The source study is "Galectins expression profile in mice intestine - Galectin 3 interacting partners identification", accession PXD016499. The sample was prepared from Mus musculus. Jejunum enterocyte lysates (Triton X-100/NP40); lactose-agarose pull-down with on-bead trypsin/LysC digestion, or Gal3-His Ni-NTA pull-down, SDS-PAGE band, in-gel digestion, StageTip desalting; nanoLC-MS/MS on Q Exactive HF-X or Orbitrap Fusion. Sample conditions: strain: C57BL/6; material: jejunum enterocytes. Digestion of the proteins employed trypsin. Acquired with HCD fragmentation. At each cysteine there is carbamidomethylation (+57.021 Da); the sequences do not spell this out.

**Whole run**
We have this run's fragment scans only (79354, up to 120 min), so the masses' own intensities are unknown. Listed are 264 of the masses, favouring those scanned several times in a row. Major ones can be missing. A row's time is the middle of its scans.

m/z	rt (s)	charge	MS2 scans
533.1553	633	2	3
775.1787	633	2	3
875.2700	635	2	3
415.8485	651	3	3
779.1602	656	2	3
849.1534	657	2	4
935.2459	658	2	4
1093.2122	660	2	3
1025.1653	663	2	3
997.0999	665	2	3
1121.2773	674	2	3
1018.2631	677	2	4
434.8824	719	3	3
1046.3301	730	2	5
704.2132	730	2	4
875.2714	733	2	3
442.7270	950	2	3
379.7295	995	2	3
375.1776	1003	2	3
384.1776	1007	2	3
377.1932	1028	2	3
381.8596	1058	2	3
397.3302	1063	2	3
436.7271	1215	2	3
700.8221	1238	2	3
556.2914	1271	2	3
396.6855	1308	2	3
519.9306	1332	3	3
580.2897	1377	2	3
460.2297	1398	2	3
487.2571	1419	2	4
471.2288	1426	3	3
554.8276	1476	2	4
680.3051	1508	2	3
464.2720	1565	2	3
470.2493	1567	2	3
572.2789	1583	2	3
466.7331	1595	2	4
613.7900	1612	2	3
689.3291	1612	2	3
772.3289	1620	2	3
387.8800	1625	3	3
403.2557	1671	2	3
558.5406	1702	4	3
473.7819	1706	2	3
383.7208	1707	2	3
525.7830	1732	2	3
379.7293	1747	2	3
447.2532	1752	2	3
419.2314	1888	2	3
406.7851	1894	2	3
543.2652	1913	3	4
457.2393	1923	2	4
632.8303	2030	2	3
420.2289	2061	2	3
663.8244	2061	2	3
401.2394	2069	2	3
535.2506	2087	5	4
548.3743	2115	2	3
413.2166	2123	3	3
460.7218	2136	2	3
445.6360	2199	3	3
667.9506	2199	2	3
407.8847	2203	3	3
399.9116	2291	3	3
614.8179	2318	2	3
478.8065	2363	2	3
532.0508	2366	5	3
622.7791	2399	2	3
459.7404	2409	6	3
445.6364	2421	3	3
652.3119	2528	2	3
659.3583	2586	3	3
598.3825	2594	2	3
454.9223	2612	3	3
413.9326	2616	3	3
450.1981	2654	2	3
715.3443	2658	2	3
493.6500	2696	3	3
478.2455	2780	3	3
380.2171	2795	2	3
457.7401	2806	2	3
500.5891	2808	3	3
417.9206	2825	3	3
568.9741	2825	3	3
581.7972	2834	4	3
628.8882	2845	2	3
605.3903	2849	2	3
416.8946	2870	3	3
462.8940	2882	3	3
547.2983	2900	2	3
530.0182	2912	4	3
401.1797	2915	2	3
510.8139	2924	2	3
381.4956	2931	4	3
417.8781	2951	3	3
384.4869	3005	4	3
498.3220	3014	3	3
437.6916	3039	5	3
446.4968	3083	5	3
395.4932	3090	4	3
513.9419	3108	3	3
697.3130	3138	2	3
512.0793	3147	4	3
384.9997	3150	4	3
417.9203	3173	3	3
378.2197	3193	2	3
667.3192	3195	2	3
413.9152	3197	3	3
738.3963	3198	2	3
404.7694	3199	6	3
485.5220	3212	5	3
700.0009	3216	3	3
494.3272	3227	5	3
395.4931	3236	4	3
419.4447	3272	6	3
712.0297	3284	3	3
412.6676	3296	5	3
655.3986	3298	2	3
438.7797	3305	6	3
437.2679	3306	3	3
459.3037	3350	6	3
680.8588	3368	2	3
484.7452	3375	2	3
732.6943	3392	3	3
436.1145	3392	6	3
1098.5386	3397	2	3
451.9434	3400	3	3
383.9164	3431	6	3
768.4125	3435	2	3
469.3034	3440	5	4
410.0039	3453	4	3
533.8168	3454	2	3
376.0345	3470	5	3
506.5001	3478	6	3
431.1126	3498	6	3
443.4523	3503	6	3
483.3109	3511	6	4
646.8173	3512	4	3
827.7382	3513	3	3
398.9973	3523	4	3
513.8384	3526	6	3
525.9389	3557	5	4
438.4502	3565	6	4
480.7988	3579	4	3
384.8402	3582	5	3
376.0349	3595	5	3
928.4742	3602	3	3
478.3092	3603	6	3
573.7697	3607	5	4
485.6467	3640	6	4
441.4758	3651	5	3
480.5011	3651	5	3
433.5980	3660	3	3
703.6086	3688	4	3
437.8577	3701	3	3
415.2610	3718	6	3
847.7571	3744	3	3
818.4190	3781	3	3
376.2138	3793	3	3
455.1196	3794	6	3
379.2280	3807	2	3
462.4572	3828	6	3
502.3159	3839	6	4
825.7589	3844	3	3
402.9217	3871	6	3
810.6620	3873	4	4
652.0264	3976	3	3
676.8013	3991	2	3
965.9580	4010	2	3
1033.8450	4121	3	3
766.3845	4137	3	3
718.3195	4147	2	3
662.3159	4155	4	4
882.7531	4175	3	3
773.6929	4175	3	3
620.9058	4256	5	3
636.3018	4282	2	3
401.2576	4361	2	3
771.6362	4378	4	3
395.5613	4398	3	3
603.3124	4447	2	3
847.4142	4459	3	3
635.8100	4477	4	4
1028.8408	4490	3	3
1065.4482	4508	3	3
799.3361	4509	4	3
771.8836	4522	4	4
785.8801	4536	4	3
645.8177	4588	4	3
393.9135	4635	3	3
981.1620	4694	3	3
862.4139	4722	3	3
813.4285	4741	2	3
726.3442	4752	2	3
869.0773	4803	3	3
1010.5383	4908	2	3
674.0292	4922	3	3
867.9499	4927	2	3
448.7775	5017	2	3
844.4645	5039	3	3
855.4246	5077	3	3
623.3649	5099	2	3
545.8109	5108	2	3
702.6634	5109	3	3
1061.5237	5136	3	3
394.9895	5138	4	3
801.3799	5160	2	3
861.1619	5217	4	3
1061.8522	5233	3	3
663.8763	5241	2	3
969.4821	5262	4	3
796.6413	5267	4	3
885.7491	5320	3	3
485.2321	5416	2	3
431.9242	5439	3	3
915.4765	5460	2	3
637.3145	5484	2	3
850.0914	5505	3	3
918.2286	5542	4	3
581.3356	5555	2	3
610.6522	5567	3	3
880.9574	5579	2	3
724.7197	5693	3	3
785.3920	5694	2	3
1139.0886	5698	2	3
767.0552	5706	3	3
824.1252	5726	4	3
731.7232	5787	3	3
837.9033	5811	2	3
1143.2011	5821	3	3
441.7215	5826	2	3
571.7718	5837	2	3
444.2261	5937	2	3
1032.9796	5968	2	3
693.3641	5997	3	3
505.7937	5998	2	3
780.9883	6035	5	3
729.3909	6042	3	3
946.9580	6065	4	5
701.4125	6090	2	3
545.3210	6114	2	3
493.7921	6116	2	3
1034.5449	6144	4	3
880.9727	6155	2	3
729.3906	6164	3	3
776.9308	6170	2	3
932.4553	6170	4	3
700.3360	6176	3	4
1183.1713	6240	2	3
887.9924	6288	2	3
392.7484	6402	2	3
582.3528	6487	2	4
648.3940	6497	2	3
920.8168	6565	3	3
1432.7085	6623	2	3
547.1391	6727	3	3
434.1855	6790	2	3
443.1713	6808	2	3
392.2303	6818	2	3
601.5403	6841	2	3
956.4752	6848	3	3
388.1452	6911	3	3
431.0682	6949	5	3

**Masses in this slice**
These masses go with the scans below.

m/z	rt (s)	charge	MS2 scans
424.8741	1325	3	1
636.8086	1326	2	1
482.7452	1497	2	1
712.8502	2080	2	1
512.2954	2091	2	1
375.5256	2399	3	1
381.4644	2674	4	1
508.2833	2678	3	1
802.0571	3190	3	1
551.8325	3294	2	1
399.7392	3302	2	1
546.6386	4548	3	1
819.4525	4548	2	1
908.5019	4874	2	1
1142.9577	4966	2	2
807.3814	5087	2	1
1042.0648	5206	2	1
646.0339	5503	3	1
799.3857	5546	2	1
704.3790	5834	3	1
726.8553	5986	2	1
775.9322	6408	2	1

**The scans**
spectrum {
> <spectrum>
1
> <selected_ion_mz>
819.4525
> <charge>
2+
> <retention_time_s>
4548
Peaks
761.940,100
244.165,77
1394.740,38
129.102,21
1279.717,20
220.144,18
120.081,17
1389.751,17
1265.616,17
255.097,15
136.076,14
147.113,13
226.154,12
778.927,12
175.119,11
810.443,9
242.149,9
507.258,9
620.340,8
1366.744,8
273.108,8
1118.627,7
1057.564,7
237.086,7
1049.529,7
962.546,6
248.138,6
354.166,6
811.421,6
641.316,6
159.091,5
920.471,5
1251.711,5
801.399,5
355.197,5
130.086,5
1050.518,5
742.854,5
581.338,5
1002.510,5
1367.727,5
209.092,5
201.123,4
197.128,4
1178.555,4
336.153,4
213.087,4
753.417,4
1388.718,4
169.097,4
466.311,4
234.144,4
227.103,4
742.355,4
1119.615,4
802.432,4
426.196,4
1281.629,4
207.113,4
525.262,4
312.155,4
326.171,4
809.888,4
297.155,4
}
Likeliest peptide: DPVLRPGVLGNFEPK
Conf.: 99%
Fragment ions: 120.081 [immonium F], 129.102 [y1-H2O], 130.086 [y1-NH3], 147.113 [y1], 197.128 [internal PV], 209.092 [internal EP-H2O], 213.087 [b2], 226.154 [y2-H2O], 227.103 [internal EP], 244.165 [y2], 312.155 [b3], 355.197 [y3-H2O], 466.311 [internal PVLR], 581.338 [b5], 761.940 [y14^2+], 810.443 [p-H2O^2+], 1057.564 [y10], 1118.627 [b11], 1366.744 [a13], 1394.740 [b13]

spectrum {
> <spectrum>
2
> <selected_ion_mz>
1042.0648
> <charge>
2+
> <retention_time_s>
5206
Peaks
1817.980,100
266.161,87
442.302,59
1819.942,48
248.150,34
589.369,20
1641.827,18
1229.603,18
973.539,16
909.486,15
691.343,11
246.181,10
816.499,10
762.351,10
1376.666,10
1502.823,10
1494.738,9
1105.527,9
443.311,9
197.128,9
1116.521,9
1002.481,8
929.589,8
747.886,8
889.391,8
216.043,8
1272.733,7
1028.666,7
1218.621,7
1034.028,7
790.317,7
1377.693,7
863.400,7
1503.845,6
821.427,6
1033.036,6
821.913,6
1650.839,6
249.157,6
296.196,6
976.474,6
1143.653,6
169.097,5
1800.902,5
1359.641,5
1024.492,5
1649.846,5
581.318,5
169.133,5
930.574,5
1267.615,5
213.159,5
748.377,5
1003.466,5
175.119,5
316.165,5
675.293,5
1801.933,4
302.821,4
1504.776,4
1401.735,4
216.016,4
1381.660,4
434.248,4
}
Likeliest peptide: HKPAFTEEDVLNIFPVVK
Conf.: 99%
Fragment ions: 169.097 [internal PA], 169.133 [internal PV-CO], 197.128 [internal PV], 213.159 [internal VL], 246.181 [y2], 248.150 [b2-H2O], 266.161 [b2], 296.196 [internal PVV], 316.165 [internal PAF], 434.248 [b4], 442.302 [y4], 581.318 [b5], 589.369 [y5], 691.343 [b12^2+], 747.886 [b13^2+], 816.499 [y7], 821.427 [b14^2+], 909.486 [y16^2+], 929.589 [y8], 973.539 [y17^2+], 1028.666 [y9], 1267.615 [b11], 1272.733 [y11], 1381.660 [b12], 1401.735 [y12], 1494.738 [b13], 1502.823 [y13], 1641.827 [b14], 1649.846 [y14], 1650.839 [y14 13C], 1817.980 [y16], 1819.942 [b16-H2O]

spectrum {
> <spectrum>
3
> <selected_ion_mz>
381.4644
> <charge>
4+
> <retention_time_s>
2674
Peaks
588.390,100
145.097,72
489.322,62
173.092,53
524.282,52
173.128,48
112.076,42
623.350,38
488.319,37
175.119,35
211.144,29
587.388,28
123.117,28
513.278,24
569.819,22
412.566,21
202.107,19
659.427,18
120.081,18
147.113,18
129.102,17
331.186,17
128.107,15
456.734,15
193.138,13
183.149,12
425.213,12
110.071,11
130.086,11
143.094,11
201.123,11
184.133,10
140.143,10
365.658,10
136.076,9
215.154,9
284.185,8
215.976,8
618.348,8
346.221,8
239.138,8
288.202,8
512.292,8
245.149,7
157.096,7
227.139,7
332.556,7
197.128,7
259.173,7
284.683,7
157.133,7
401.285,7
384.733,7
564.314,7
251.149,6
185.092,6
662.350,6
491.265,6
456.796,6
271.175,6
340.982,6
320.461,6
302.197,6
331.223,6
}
Likeliest peptide: TVSPLLHLSEDRR
Conf.: 99%
Fragment ions: 110.071 [immonium H], 173.128 [a2], 175.119 [y1], 201.123 [b2], 331.223 [y2], 412.566 [y10^3+], 456.734 [y7^2+], 513.278 [y8^2+], 569.819 [y9^2+], 618.348 [y10^2+]

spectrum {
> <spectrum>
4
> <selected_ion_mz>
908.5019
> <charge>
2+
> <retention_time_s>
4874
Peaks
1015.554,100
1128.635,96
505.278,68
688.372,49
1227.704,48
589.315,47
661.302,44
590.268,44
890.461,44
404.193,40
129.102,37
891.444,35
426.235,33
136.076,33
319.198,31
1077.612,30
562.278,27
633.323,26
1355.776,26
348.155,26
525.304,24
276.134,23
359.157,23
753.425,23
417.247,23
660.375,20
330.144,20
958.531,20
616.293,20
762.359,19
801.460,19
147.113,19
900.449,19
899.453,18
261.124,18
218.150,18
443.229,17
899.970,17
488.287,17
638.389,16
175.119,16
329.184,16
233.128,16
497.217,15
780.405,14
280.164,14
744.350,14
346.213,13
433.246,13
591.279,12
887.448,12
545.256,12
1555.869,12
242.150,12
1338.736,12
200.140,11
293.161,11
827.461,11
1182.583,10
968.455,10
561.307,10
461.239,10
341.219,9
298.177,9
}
Likeliest peptide: YPSLQVIGGNVVTAAQAK
Conf.: 99%
Fragment ions: 129.102 [y1-H2O], 136.076 [immonium Y], 147.113 [y1], 200.140 [y2-H2O], 218.150 [y2], 233.128 [a2], 261.124 [b2], 280.164 [internal PSL-H2O], 298.177 [internal PSL], 329.184 [y3-NH3], 330.144 [b3-H2O], 341.219 [internal LQV], 346.213 [y3], 348.155 [b3], 417.247 [y4], 426.235 [internal PSLQ], 433.246 [a4], 443.229 [b4-H2O], 461.239 [b4], 488.287 [y5], 525.304 [internal PSLQV], 638.389 [internal PSLQVI], 660.375 [a6], 688.372 [b6], 801.460 [b7], 958.531 [y10], 1015.554 [y11], 1128.635 [y12], 1227.704 [y13], 1338.736 [y14-NH3], 1355.776 [y14], 1555.869 [y16]

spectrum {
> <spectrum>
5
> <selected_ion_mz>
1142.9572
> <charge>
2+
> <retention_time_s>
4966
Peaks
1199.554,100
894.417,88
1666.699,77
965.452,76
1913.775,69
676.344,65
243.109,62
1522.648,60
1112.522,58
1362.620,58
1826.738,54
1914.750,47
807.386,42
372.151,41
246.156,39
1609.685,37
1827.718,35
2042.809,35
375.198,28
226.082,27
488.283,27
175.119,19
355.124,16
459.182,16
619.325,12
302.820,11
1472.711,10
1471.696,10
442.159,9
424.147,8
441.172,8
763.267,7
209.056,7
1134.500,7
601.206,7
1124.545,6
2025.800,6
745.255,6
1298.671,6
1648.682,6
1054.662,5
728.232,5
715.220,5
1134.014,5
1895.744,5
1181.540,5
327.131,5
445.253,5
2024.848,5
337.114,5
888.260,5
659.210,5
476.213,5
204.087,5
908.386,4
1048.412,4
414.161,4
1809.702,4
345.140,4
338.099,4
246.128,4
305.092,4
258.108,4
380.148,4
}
Likeliest peptide: NQESCGSCYSFASMGMLEAR
Conf.: 99%
Fragment ions: 175.119 [y1], 226.082 [b2-NH3], 243.109 [b2], 246.156 [y2], 258.108 [internal QE], 305.092 [internal SCG], 327.131 [internal QES-H2O], 345.140 [internal QES], 355.124 [b3-NH3], 372.151 [b3], 375.198 [y3], 441.172 [b4-H2O], 442.159 [b4-NH3], 459.182 [b4], 488.283 [y4], 601.206 [b5-H2O], 619.325 [y5], 659.210 [b6-NH3], 676.344 [y6], 745.255 [b7-H2O], 763.267 [b7], 807.386 [y7], 894.417 [y8], 965.452 [y9], 1112.522 [y10], 1181.540 [y11-H2O], 1199.554 [y11], 1362.620 [y12], 1522.648 [y13], 1609.685 [y14], 1648.682 [y15-H2O], 1666.699 [y15], 1809.702 [y16-NH3], 1826.738 [y16], 1895.744 [y17-H2O], 1913.775 [y17], 2042.809 [y18]

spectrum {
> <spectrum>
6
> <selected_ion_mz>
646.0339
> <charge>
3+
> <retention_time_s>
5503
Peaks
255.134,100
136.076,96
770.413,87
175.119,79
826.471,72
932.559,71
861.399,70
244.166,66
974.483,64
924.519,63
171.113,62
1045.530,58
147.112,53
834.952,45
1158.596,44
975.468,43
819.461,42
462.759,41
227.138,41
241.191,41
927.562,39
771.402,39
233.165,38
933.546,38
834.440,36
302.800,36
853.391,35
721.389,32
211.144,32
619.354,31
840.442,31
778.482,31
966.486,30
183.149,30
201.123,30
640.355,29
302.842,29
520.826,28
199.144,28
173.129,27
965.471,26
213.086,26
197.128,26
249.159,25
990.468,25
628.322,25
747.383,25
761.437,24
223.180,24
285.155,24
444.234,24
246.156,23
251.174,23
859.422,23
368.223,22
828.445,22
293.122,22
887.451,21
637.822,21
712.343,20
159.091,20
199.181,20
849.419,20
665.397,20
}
Likeliest peptide: (+42.01)-KNPLGLLIALDENKEAR
Conf.: 85%
Fragment ions: 171.113 [b1], 175.119 [y1], 246.156 [y2], 285.155 [b2], 640.355 [p-NH3^3+], 665.397 [b6], 778.482 [b7], 826.471 [y15^2+], 861.399 [y7], 974.483 [y8], 1045.530 [y9], 1158.596 [y10]

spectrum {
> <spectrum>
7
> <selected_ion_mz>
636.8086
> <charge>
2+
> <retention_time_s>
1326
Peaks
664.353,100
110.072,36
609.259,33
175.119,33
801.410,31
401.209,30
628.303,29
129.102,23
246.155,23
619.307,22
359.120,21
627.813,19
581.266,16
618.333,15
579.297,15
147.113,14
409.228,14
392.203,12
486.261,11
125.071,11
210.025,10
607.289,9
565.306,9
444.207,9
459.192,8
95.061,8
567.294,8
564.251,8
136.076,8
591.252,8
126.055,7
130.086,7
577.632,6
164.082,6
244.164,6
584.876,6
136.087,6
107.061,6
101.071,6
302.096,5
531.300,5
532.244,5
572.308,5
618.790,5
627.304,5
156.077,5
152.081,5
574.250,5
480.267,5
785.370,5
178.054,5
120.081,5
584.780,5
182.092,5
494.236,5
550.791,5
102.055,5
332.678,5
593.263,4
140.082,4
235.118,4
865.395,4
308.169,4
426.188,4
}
Likeliest peptide: DGEGIHPSAPHR
Conf.: 99%
Fragment ions: 102.055 [immonium E], 110.072 [immonium H], 175.119 [y1], 235.118 [internal HP], 302.096 [b3], 308.169 [internal GIH], 332.678 [y6^2+], 359.120 [b4], 392.203 [y3-NH3], 401.209 [y7^2+], 409.228 [y3], 480.267 [y4], 486.261 [y9^2+], 550.791 [y10^2+], 567.294 [y5], 579.297 [y11^2+], 581.266 [a6], 591.252 [b6-H2O], 609.259 [b6], 627.813 [p-H2O^2+], 628.303 [p-NH3^2+], 664.353 [y6], 801.410 [y7]

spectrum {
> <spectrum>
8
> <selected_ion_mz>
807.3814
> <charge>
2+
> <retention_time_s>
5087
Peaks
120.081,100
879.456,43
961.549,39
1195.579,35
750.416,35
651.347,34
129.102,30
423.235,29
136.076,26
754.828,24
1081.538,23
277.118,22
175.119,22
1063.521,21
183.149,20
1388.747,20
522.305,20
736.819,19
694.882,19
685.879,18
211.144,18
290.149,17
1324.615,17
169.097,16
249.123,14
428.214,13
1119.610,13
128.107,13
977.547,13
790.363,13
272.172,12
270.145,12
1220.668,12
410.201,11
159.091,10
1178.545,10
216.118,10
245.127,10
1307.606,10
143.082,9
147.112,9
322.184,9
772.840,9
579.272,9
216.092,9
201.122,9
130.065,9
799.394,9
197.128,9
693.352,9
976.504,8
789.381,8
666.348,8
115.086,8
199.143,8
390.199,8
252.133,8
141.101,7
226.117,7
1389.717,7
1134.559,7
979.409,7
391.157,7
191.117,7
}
Likeliest peptide: AAFENW(+15.99)EVEVTFR
Conf.: 90%
Fragment ions: 115.086 [a2], 120.081 [immonium F], 143.082 [b2], 159.091 [immonium W], 175.119 [y1], 201.122 [internal VT], 249.123 [internal TF], 277.118 [internal FE], 290.149 [b3], 322.184 [y2], 423.235 [y3], 522.305 [y4], 651.347 [y5], 750.416 [y6], 879.456 [y7], 1063.521 [y8-H2O], 1081.538 [y8], 1178.545 [y9-NH3], 1195.579 [y9], 1307.606 [y10-NH3], 1324.615 [y10]

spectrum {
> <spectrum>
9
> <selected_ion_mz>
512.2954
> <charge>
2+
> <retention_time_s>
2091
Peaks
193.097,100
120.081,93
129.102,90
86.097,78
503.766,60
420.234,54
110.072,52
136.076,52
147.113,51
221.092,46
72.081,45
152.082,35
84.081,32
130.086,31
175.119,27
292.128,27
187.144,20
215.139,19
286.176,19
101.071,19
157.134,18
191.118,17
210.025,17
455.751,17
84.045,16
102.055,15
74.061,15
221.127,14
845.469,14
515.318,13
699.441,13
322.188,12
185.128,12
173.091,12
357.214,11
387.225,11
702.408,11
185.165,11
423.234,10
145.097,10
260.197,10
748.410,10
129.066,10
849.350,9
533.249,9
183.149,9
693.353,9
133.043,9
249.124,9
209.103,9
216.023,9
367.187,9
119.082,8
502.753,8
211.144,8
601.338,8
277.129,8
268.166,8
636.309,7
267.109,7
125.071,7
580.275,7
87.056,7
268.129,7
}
Likeliest peptide: LAHEIEALK
Conf.: 99%
Fragment ions: 84.045 [immonium E-H2O], 84.081 [immonium K-NH3], 86.097 [immonium L/I], 102.055 [immonium E], 110.072 [immonium H], 129.102 [y1-H2O], 130.086 [y1-NH3], 147.113 [y1], 157.134 [a2], 185.128 [b2], 260.197 [y2], 322.188 [b3], 420.234 [y7^2+], 455.751 [y8^2+], 693.353 [b6], 702.408 [y6]

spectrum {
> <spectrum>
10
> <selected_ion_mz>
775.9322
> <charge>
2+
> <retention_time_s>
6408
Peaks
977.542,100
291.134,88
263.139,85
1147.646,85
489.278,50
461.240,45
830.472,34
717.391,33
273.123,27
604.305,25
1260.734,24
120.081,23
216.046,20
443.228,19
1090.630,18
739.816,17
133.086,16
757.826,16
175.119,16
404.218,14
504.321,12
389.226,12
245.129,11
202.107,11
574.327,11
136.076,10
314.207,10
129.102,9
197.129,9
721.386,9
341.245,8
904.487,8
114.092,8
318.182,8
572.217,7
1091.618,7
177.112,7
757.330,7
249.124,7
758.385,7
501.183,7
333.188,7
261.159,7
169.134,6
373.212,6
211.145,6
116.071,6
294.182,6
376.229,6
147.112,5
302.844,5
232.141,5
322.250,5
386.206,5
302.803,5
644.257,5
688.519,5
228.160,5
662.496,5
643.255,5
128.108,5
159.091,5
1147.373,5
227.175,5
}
Likeliest peptide: (+42.01)-TFIGIFLIDGVTGR
Conf.: 80%
Fragment ions: 116.071 [a1], 120.081 [immonium F], 175.119 [y1], 227.175 [internal LI], 232.141 [y2], 261.159 [internal FI], 263.139 [a2], 273.123 [b2-H2O], 291.134 [b2], 318.182 [internal FIG], 333.188 [y3], 386.206 [b3-H2O], 404.218 [b3], 443.228 [b4-H2O], 461.240 [b4], 489.278 [y5], 574.327 [b5], 604.305 [y6], 717.391 [y7], 721.386 [b6], 830.472 [y8], 977.542 [y9], 1090.630 [y10], 1147.646 [y11], 1260.734 [y12]

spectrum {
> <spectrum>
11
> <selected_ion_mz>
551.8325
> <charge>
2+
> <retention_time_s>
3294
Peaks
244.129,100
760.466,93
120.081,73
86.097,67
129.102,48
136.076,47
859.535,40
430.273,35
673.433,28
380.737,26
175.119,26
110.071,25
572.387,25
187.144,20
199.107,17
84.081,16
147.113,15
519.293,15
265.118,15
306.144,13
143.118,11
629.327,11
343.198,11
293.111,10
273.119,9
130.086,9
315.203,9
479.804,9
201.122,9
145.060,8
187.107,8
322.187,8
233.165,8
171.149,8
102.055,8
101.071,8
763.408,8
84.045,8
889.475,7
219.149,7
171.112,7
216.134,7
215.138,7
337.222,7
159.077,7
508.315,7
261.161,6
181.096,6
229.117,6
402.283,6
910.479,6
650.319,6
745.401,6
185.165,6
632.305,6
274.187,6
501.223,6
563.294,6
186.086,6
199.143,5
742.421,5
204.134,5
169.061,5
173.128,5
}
Likeliest peptide: SGVVSTGLKVR
Conf.: 99%
Fragment ions: 84.081 [immonium K-NH3], 86.097 [immonium L/I], 143.118 [internal GL-CO], 145.060 [b2], 159.077 [internal TG], 171.112 [internal GL], 171.149 [internal VV-CO], 175.119 [y1], 187.107 [internal VS], 199.143 [internal VV], 216.134 [a3], 244.129 [b3], 274.187 [y2], 315.203 [a4], 337.222 [y6^2+], 343.198 [b4], 380.737 [y7^2+], 402.283 [y3], 430.273 [y8^2+], 479.804 [y9^2+], 508.315 [y10^2+], 572.387 [y5], 673.433 [y6], 760.466 [y7], 859.535 [y8]

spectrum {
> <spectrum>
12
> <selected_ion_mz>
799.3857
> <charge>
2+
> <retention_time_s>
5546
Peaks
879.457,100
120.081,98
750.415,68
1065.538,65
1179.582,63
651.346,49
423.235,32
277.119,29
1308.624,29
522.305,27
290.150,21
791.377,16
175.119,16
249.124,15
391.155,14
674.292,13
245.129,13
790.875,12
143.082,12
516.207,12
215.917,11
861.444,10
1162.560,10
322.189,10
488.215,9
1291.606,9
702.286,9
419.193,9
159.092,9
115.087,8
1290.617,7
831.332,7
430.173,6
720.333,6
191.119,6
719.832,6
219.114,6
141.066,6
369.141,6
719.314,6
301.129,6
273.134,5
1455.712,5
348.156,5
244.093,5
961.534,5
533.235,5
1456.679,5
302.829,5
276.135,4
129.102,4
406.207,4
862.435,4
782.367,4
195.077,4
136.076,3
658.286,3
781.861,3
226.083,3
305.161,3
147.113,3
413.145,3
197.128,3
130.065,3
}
Compared with scan 8, the neutral mass is about 15.99 Da lighter. The peaks in common include scan 8's b3, y1, y2, y3, y4, y5, y6 and y7. Shifted by that mass: scan 8's y8 to 1065.538, y9 to 1179.582, y10 to 1308.624.
Likeliest peptide: AAFENWEVEVTFR
Conf.: 99%
Fragment ions: 115.087 [a2], 120.081 [immonium F], 143.082 [b2], 159.092 [immonium W], 175.119 [y1], 191.119 [internal AF-CO], 219.114 [internal AF], 226.083 [internal EN-H2O], 244.093 [internal EN], 249.124 [internal TF], 273.134 [internal NW-CO], 277.119 [internal FE], 290.150 [b3], 301.129 [internal NW], 305.161 [y2-NH3], 322.189 [y2], 348.156 [internal AFE], 406.207 [y3-NH3], 419.193 [b4], 423.235 [y3], 430.173 [internal ENW], 516.207 [b5-NH3], 522.305 [y4], 533.235 [b5], 651.346 [y5], 702.286 [b6-NH3], 719.314 [b6], 719.832 [y11-NH3^2+], 720.333 [y11-NH3^2+ 13C], 750.415 [y6], 790.875 [p-NH3^2+], 791.377 [p-NH3^2+ 13C], 831.332 [b7-NH3], 861.444 [y7-H2O], 862.435 [y7-NH3], 879.457 [y7], 1065.538 [y8], 1162.560 [y9-NH3], 1179.582 [y9], 1290.617 [y10-H2O], 1291.606 [y10-NH3], 1308.624 [y10]

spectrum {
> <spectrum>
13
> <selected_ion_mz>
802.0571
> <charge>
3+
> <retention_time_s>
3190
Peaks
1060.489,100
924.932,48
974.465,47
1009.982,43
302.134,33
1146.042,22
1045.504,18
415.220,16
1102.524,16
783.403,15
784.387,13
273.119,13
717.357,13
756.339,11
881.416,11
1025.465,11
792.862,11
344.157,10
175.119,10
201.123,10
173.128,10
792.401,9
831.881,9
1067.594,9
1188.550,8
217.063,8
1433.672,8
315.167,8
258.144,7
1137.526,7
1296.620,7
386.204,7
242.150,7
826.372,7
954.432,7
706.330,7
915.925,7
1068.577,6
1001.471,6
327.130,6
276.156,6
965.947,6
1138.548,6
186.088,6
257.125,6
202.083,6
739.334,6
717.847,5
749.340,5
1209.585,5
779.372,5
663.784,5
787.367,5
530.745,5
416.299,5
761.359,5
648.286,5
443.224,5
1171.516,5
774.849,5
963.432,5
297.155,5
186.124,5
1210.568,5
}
Likeliest peptide: ISNAAVSVNDHSALAQFCKDEK
Conf.: 99%
Fragment ions: 173.128 [a2], 186.088 [internal NA], 201.123 [b2], 202.083 [internal SN], 242.150 [internal AAV], 257.125 [internal NAA], 258.144 [y2-H2O], 273.119 [internal SNA], 276.156 [y2], 297.155 [b3-H2O], 315.167 [b3], 344.157 [internal SNAA], 386.204 [b4], 774.849 [y13^2+], 826.372 [y6], 831.881 [y14^2+], 881.416 [y15^2+], 915.925 [y16-H2O^2+], 924.932 [y16^2+], 954.432 [y7], 965.947 [y17-NH3^2+], 974.465 [y17^2+], 1001.471 [y18-NH3^2+], 1009.982 [y18^2+], 1025.465 [y8], 1045.504 [y19^2+], 1102.524 [y20^2+], 1137.526 [y21-NH3^2+], 1138.548 [y9], 1146.042 [y21^2+], 1209.585 [y10], 1296.620 [y11], 1433.672 [y12]

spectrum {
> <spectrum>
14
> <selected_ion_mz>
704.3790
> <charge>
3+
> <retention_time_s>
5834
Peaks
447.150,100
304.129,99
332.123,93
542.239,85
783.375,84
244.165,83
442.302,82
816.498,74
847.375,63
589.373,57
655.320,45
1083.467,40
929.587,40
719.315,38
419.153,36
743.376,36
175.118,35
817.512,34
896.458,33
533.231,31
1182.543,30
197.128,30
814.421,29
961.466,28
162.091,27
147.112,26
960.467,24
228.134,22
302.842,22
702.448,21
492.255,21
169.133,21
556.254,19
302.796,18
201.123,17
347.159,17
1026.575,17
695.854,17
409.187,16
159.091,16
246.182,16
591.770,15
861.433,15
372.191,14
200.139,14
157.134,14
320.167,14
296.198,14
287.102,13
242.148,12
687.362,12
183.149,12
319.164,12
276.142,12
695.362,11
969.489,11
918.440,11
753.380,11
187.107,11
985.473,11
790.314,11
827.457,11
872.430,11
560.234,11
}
Likeliest peptide: no peptide assigned

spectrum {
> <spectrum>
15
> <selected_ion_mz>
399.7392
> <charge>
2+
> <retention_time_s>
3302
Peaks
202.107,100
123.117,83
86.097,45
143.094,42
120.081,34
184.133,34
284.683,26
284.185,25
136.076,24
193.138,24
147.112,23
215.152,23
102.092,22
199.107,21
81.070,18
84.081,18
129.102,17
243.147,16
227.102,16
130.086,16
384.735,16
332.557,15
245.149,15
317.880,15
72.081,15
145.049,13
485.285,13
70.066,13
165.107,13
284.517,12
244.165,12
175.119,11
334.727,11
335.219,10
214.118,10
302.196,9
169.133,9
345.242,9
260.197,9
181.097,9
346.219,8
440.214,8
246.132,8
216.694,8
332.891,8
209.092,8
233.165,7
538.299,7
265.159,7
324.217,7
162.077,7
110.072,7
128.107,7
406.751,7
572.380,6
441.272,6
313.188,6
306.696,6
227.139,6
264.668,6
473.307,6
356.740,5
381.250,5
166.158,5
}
Likeliest peptide: (+26.02)-EAVNVLK
Conf.: 70%
Fragment ions: 72.081 [immonium V], 84.081 [immonium K-NH3], 86.097 [immonium L/I], 129.102 [y1-H2O], 130.086 [y1-NH3], 147.112 [y1], 199.107 [a2], 209.092 [b2-H2O], 227.102 [b2], 260.197 [y2], 440.214 [b4], 473.307 [y4], 572.380 [y5]

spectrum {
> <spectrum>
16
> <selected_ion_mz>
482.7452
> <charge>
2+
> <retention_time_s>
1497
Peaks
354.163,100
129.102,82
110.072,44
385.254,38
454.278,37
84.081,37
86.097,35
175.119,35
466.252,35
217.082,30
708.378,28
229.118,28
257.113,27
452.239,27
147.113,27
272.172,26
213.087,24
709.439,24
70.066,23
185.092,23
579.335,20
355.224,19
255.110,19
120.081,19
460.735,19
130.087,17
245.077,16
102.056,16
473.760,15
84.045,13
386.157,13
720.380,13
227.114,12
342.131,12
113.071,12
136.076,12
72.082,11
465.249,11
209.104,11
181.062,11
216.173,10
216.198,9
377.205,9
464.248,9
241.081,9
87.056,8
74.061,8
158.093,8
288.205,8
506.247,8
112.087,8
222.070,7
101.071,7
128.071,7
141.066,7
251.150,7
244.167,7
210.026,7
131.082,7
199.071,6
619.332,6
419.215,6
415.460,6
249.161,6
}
Likeliest peptide: (+26.02)-TEELGHPR
Conf.: 90%
Fragment ions: 70.066 [immonium P], 74.061 [immonium T], 84.045 [immonium E-H2O], 86.097 [immonium L/I], 102.056 [immonium E], 110.072 [immonium H], 112.087 [immonium R-NH3], 128.071 [b1], 158.093 [y1-NH3], 175.119 [y1], 229.118 [a2], 257.113 [b2], 272.172 [y2], 386.157 [b3], 419.215 [y7^2+], 466.252 [y4], 579.335 [y5], 708.378 [y6]

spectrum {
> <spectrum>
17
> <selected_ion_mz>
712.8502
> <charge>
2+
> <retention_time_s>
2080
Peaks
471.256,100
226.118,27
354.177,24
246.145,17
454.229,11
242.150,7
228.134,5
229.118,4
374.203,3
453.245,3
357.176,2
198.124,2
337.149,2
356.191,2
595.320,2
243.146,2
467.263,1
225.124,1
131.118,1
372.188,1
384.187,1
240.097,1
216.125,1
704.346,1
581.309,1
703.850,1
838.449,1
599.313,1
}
Likeliest peptide: unidentified

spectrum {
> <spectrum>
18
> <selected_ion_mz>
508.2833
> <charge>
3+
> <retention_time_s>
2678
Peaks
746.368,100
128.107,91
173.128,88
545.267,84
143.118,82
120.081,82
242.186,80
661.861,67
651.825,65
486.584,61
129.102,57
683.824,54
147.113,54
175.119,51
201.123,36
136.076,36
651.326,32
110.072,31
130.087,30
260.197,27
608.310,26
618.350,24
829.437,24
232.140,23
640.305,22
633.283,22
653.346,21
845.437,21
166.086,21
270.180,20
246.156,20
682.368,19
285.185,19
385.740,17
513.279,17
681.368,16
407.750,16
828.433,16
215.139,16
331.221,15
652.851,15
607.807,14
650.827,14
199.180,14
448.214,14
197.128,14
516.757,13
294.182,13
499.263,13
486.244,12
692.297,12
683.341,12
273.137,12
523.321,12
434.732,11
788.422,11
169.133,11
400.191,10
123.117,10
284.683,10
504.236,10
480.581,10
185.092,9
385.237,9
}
Same neutral mass as scan 3, in a different charge state and at about the same time. Recurring here: scan 3's b2, y1, y2, y8^2+ and y10^2+.
Likeliest peptide: TVSPLLHLSEDRR
Conf.: 90%
Fragment ions: 110.072 [immonium H], 173.128 [a2], 175.119 [y1], 201.123 [b2], 331.221 [y2], 513.279 [y8^2+], 618.350 [y10^2+], 653.346 [y11-NH3^2+], 661.861 [y11^2+]

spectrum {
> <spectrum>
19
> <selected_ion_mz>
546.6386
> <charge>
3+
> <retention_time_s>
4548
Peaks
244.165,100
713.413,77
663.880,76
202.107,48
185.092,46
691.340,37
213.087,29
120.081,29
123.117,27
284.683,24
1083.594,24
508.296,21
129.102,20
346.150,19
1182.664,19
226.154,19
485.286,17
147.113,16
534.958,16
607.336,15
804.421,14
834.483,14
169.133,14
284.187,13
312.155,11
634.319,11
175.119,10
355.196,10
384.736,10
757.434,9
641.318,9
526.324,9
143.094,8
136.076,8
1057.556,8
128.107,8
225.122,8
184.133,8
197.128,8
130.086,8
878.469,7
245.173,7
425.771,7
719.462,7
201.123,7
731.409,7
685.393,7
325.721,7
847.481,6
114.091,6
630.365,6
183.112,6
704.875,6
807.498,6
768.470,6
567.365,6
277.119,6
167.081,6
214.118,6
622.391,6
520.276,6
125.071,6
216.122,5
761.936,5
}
Same neutral mass as scan 1, at another charge and at about the same time. Shared peaks include scan 1's b2, b3, y1, y2, y10 and y14^2+.
Likeliest peptide: DPVLRPGVLGNFEPK
Conf.: 99%
Fragment ions: 120.081 [immonium F], 129.102 [y1-H2O], 130.086 [y1-NH3], 147.113 [y1], 169.133 [internal PV-CO], 185.092 [a2], 197.128 [internal PV], 213.087 [b2], 226.154 [y2-H2O], 244.165 [y2], 277.119 [internal FE], 312.155 [b3], 355.196 [y3-H2O], 508.296 [y14^3+], 520.276 [y4], 607.336 [y11^2+], 634.319 [y5], 663.880 [y12^2+], 691.340 [y6], 713.413 [y13^2+], 761.936 [y14^2+], 804.421 [y7], 834.483 [b8], 1057.556 [y10]

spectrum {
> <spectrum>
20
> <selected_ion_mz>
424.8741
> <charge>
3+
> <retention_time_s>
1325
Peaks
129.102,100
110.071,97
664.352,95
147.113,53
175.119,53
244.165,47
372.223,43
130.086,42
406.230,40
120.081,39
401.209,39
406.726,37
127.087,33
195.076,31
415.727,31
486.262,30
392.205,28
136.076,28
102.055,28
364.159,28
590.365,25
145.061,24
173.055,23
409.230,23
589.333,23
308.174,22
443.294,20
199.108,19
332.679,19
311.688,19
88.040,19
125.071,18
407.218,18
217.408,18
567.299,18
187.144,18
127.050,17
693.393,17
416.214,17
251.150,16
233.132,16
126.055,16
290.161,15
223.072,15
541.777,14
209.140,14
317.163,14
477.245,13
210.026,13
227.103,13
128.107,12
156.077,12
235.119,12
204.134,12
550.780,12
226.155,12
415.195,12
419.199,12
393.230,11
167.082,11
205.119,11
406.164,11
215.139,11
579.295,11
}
Same neutral mass as scan 7, at another charge and at about the same time. Recurring here: scan 7's y3, y5, y6, y6^2+, y7^2+, y9^2+, y10^2+ and y11^2+.
Likeliest peptide: DGEGIHPSAPHR
Conf.: 99%
Fragment ions: 88.040 [a1], 102.055 [immonium E], 110.071 [immonium H], 145.061 [a2], 173.055 [b2], 175.119 [y1], 205.119 [y3^2+], 332.679 [y6^2+], 392.205 [y3-NH3], 401.209 [y7^2+], 409.230 [y3], 419.199 [p-NH3^3+], 486.262 [y9^2+], 541.777 [y10-H2O^2+], 550.780 [y10^2+], 567.299 [y5], 579.295 [y11^2+], 664.352 [y6]

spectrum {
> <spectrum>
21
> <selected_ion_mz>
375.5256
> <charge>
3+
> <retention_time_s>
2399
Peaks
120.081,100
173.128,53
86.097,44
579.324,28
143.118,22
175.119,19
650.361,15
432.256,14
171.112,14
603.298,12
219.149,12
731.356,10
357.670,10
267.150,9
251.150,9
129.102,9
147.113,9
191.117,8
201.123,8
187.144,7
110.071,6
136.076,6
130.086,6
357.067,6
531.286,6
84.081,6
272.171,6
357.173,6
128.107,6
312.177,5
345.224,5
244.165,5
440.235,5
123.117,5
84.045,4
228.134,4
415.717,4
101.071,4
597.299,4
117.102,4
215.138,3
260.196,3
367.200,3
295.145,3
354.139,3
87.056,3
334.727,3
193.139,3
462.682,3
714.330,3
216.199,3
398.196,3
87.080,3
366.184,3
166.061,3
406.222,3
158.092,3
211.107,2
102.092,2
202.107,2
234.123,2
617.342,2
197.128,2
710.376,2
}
Likeliest peptide: FFVQYQHR
Conf.: 99%
Fragment ions: 84.045 [immonium Q-NH3], 101.071 [immonium Q], 110.071 [immonium H], 120.081 [immonium F], 136.076 [immonium Y], 158.092 [y1-NH3], 175.119 [y1], 267.150 [a2], 295.145 [b2], 312.177 [y2], 357.670 [y5-NH3^2+], 366.184 [y5^2+], 415.717 [y6^2+], 440.235 [y3], 603.298 [y4], 714.330 [y5-NH3], 731.356 [y5]

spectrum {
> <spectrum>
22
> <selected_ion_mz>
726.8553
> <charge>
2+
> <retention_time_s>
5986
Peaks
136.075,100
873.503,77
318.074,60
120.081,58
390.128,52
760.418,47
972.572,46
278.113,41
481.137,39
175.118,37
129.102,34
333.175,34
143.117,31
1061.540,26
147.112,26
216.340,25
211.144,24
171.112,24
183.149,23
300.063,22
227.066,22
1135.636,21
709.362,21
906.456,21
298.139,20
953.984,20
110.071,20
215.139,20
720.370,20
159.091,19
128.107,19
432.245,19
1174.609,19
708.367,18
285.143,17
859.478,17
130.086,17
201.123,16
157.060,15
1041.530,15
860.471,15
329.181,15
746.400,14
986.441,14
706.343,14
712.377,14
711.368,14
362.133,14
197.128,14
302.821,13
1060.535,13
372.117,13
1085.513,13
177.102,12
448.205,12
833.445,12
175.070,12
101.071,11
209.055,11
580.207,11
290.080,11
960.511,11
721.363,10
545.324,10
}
Likeliest peptide: (+42.01)-DCYVLSQLVGEK
Conf.: 85%
Fragment ions: 101.071 [immonium Q], 129.102 [y1-H2O], 130.086 [y1-NH3], 136.075 [immonium Y], 147.112 [y1], 290.080 [a2], 300.063 [b2-H2O], 318.074 [b2], 329.181 [internal LSQ], 333.175 [y3], 432.245 [y4], 481.137 [b3], 545.324 [y5], 580.207 [b4], 760.418 [y7], 873.503 [y8], 972.572 [y9], 1135.636 [y10]

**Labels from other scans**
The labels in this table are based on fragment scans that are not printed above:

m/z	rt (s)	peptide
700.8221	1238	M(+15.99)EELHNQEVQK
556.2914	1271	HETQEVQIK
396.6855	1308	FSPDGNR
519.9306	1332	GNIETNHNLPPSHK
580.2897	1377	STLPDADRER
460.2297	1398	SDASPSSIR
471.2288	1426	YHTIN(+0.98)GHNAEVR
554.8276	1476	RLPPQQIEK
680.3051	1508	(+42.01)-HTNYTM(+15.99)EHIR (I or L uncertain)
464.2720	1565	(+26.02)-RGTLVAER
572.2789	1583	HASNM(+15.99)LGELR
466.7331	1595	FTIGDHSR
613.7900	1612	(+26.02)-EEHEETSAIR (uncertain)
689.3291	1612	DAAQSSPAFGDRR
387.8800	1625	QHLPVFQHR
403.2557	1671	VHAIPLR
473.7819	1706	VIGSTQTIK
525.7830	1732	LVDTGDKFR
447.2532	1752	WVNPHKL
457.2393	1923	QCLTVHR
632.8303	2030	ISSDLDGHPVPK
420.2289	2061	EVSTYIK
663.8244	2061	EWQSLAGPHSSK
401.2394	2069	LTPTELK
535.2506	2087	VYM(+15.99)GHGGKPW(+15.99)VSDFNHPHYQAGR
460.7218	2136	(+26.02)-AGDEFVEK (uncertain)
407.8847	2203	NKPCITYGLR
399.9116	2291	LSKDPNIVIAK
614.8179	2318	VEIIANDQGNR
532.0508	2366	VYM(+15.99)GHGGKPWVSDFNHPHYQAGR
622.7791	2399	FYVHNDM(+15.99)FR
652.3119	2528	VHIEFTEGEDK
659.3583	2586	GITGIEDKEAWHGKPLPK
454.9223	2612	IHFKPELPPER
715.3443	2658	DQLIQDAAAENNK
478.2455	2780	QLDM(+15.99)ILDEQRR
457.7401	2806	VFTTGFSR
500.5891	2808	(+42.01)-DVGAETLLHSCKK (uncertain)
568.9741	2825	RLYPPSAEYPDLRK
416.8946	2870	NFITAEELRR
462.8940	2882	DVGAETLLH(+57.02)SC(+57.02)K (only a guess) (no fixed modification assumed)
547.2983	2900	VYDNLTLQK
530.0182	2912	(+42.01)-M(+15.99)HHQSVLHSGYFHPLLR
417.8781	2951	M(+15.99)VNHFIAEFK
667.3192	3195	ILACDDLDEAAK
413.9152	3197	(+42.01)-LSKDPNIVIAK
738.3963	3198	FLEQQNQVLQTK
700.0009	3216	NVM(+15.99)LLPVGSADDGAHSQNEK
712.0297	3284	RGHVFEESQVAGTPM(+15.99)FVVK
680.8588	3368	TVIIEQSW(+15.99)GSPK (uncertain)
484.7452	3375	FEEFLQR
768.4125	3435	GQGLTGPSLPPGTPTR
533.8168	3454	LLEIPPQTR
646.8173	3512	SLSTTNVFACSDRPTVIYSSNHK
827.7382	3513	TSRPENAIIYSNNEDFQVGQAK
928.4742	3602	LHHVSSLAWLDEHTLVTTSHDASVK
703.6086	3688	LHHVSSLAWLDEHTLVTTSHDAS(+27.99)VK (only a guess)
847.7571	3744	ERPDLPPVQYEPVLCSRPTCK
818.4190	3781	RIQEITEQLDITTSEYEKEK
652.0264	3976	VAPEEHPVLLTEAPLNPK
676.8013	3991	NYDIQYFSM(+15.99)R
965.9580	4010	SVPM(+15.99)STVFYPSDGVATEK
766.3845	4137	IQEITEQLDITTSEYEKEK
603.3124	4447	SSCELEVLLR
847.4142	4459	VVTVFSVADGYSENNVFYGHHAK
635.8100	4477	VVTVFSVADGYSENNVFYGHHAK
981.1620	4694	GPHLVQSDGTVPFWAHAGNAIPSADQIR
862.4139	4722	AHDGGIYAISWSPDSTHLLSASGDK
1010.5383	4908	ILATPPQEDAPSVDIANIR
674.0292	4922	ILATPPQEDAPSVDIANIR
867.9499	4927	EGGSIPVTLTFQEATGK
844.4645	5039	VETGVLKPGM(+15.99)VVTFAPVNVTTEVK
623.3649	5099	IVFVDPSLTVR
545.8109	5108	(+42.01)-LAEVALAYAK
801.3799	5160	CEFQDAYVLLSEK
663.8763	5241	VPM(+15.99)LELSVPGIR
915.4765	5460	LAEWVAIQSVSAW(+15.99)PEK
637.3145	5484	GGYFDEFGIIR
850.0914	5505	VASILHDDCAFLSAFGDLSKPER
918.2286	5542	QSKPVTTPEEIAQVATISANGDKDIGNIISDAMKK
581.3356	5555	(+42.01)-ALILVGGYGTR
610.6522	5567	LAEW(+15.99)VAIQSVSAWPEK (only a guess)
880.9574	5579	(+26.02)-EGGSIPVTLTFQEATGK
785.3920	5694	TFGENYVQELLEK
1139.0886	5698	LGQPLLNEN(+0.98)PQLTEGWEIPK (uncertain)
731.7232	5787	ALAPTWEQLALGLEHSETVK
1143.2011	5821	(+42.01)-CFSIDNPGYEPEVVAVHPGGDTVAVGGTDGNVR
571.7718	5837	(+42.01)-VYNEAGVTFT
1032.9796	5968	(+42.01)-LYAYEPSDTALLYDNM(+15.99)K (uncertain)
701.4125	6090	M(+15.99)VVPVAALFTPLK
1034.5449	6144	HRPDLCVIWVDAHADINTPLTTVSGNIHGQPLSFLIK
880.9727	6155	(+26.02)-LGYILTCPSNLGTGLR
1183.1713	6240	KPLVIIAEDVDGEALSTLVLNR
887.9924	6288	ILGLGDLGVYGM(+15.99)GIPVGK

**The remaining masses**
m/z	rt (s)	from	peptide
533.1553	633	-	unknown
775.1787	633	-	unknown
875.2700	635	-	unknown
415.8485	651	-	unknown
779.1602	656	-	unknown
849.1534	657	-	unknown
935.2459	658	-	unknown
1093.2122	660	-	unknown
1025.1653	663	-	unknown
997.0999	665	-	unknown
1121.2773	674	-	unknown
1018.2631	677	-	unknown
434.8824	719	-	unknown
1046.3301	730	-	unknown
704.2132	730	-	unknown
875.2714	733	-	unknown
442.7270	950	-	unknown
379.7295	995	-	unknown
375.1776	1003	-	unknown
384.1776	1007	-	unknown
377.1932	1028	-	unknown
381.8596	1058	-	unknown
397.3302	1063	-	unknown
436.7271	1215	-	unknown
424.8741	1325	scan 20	DGEGIHPSAPHR
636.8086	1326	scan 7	DGEGIHPSAPHR
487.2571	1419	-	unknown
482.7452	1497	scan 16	(+26.02)-TEELGHPR
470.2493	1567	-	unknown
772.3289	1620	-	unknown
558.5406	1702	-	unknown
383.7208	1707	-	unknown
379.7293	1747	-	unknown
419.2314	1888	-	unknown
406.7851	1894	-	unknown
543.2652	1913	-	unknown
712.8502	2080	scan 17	unknown
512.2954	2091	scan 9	LAHEIEALK
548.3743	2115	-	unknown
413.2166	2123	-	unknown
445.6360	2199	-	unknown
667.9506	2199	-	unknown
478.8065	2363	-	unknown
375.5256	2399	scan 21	FFVQYQHR
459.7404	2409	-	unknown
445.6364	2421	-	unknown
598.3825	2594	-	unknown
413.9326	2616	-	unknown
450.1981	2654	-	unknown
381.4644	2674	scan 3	TVSPLLHLSEDRR
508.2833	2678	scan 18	TVSPLLHLSEDRR
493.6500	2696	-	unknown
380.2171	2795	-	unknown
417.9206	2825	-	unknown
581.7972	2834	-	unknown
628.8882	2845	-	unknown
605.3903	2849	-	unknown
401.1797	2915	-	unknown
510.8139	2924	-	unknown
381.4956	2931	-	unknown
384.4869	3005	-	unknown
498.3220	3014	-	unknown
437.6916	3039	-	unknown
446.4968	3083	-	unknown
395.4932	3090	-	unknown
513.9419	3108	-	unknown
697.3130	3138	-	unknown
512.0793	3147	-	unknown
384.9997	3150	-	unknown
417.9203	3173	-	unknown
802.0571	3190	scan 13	ISNAAVSVNDHSALAQFCKDEK
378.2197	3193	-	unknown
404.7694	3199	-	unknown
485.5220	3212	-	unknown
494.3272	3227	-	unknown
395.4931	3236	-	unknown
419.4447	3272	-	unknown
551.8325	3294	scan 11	SGVVSTGLKVR
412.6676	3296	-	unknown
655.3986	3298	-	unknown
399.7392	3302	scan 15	(+26.02)-EAVNVLK (uncertain)
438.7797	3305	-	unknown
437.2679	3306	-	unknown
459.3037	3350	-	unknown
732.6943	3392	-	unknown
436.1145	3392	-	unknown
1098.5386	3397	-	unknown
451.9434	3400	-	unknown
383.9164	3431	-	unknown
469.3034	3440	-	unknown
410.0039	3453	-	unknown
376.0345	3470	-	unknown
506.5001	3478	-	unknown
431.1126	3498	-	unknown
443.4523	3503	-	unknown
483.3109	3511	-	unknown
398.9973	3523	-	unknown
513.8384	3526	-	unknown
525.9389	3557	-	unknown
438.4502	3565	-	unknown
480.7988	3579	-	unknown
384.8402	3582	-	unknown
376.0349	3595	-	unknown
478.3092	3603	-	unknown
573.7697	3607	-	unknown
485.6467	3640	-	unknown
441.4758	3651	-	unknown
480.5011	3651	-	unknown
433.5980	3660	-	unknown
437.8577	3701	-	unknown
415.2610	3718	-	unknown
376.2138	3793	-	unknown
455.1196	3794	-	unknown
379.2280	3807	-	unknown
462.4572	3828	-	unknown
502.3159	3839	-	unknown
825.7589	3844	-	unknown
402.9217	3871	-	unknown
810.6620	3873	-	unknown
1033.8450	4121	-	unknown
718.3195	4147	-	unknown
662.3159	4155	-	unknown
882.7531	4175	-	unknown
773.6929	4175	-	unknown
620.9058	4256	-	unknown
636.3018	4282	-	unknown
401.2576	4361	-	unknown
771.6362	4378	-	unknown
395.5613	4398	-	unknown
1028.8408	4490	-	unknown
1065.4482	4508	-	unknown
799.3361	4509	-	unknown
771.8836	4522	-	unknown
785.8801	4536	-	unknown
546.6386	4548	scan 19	DPVLRPGVLGNFEPK
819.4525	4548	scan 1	DPVLRPGVLGNFEPK
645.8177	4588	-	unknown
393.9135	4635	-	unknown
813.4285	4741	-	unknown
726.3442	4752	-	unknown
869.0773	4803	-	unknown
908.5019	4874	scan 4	YPSLQVIGGNVVTAAQAK
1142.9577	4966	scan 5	NQESCGSCYSFASMGMLEAR
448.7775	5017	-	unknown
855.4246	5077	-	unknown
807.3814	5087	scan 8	AAFENW(+15.99)EVEVTFR
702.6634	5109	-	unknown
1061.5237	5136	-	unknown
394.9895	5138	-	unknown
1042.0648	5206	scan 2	HKPAFTEEDVLNIFPVVK
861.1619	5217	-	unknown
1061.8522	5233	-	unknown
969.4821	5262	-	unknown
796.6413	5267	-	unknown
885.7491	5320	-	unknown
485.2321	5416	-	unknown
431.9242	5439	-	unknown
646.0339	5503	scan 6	(+42.01)-KNPLGLLIALDENKEAR
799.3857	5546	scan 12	AAFENWEVEVTFR
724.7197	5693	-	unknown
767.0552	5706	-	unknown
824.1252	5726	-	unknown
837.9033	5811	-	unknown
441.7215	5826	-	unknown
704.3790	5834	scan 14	unknown
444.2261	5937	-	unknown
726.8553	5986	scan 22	(+42.01)-DCYVLSQLVGEK
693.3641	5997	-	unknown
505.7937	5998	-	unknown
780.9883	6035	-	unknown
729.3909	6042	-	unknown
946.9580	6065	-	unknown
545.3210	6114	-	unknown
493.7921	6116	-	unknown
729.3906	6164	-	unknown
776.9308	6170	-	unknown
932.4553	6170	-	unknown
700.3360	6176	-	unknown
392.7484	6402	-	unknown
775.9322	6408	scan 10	(+42.01)-TFIGIFLIDGVTGR (uncertain)
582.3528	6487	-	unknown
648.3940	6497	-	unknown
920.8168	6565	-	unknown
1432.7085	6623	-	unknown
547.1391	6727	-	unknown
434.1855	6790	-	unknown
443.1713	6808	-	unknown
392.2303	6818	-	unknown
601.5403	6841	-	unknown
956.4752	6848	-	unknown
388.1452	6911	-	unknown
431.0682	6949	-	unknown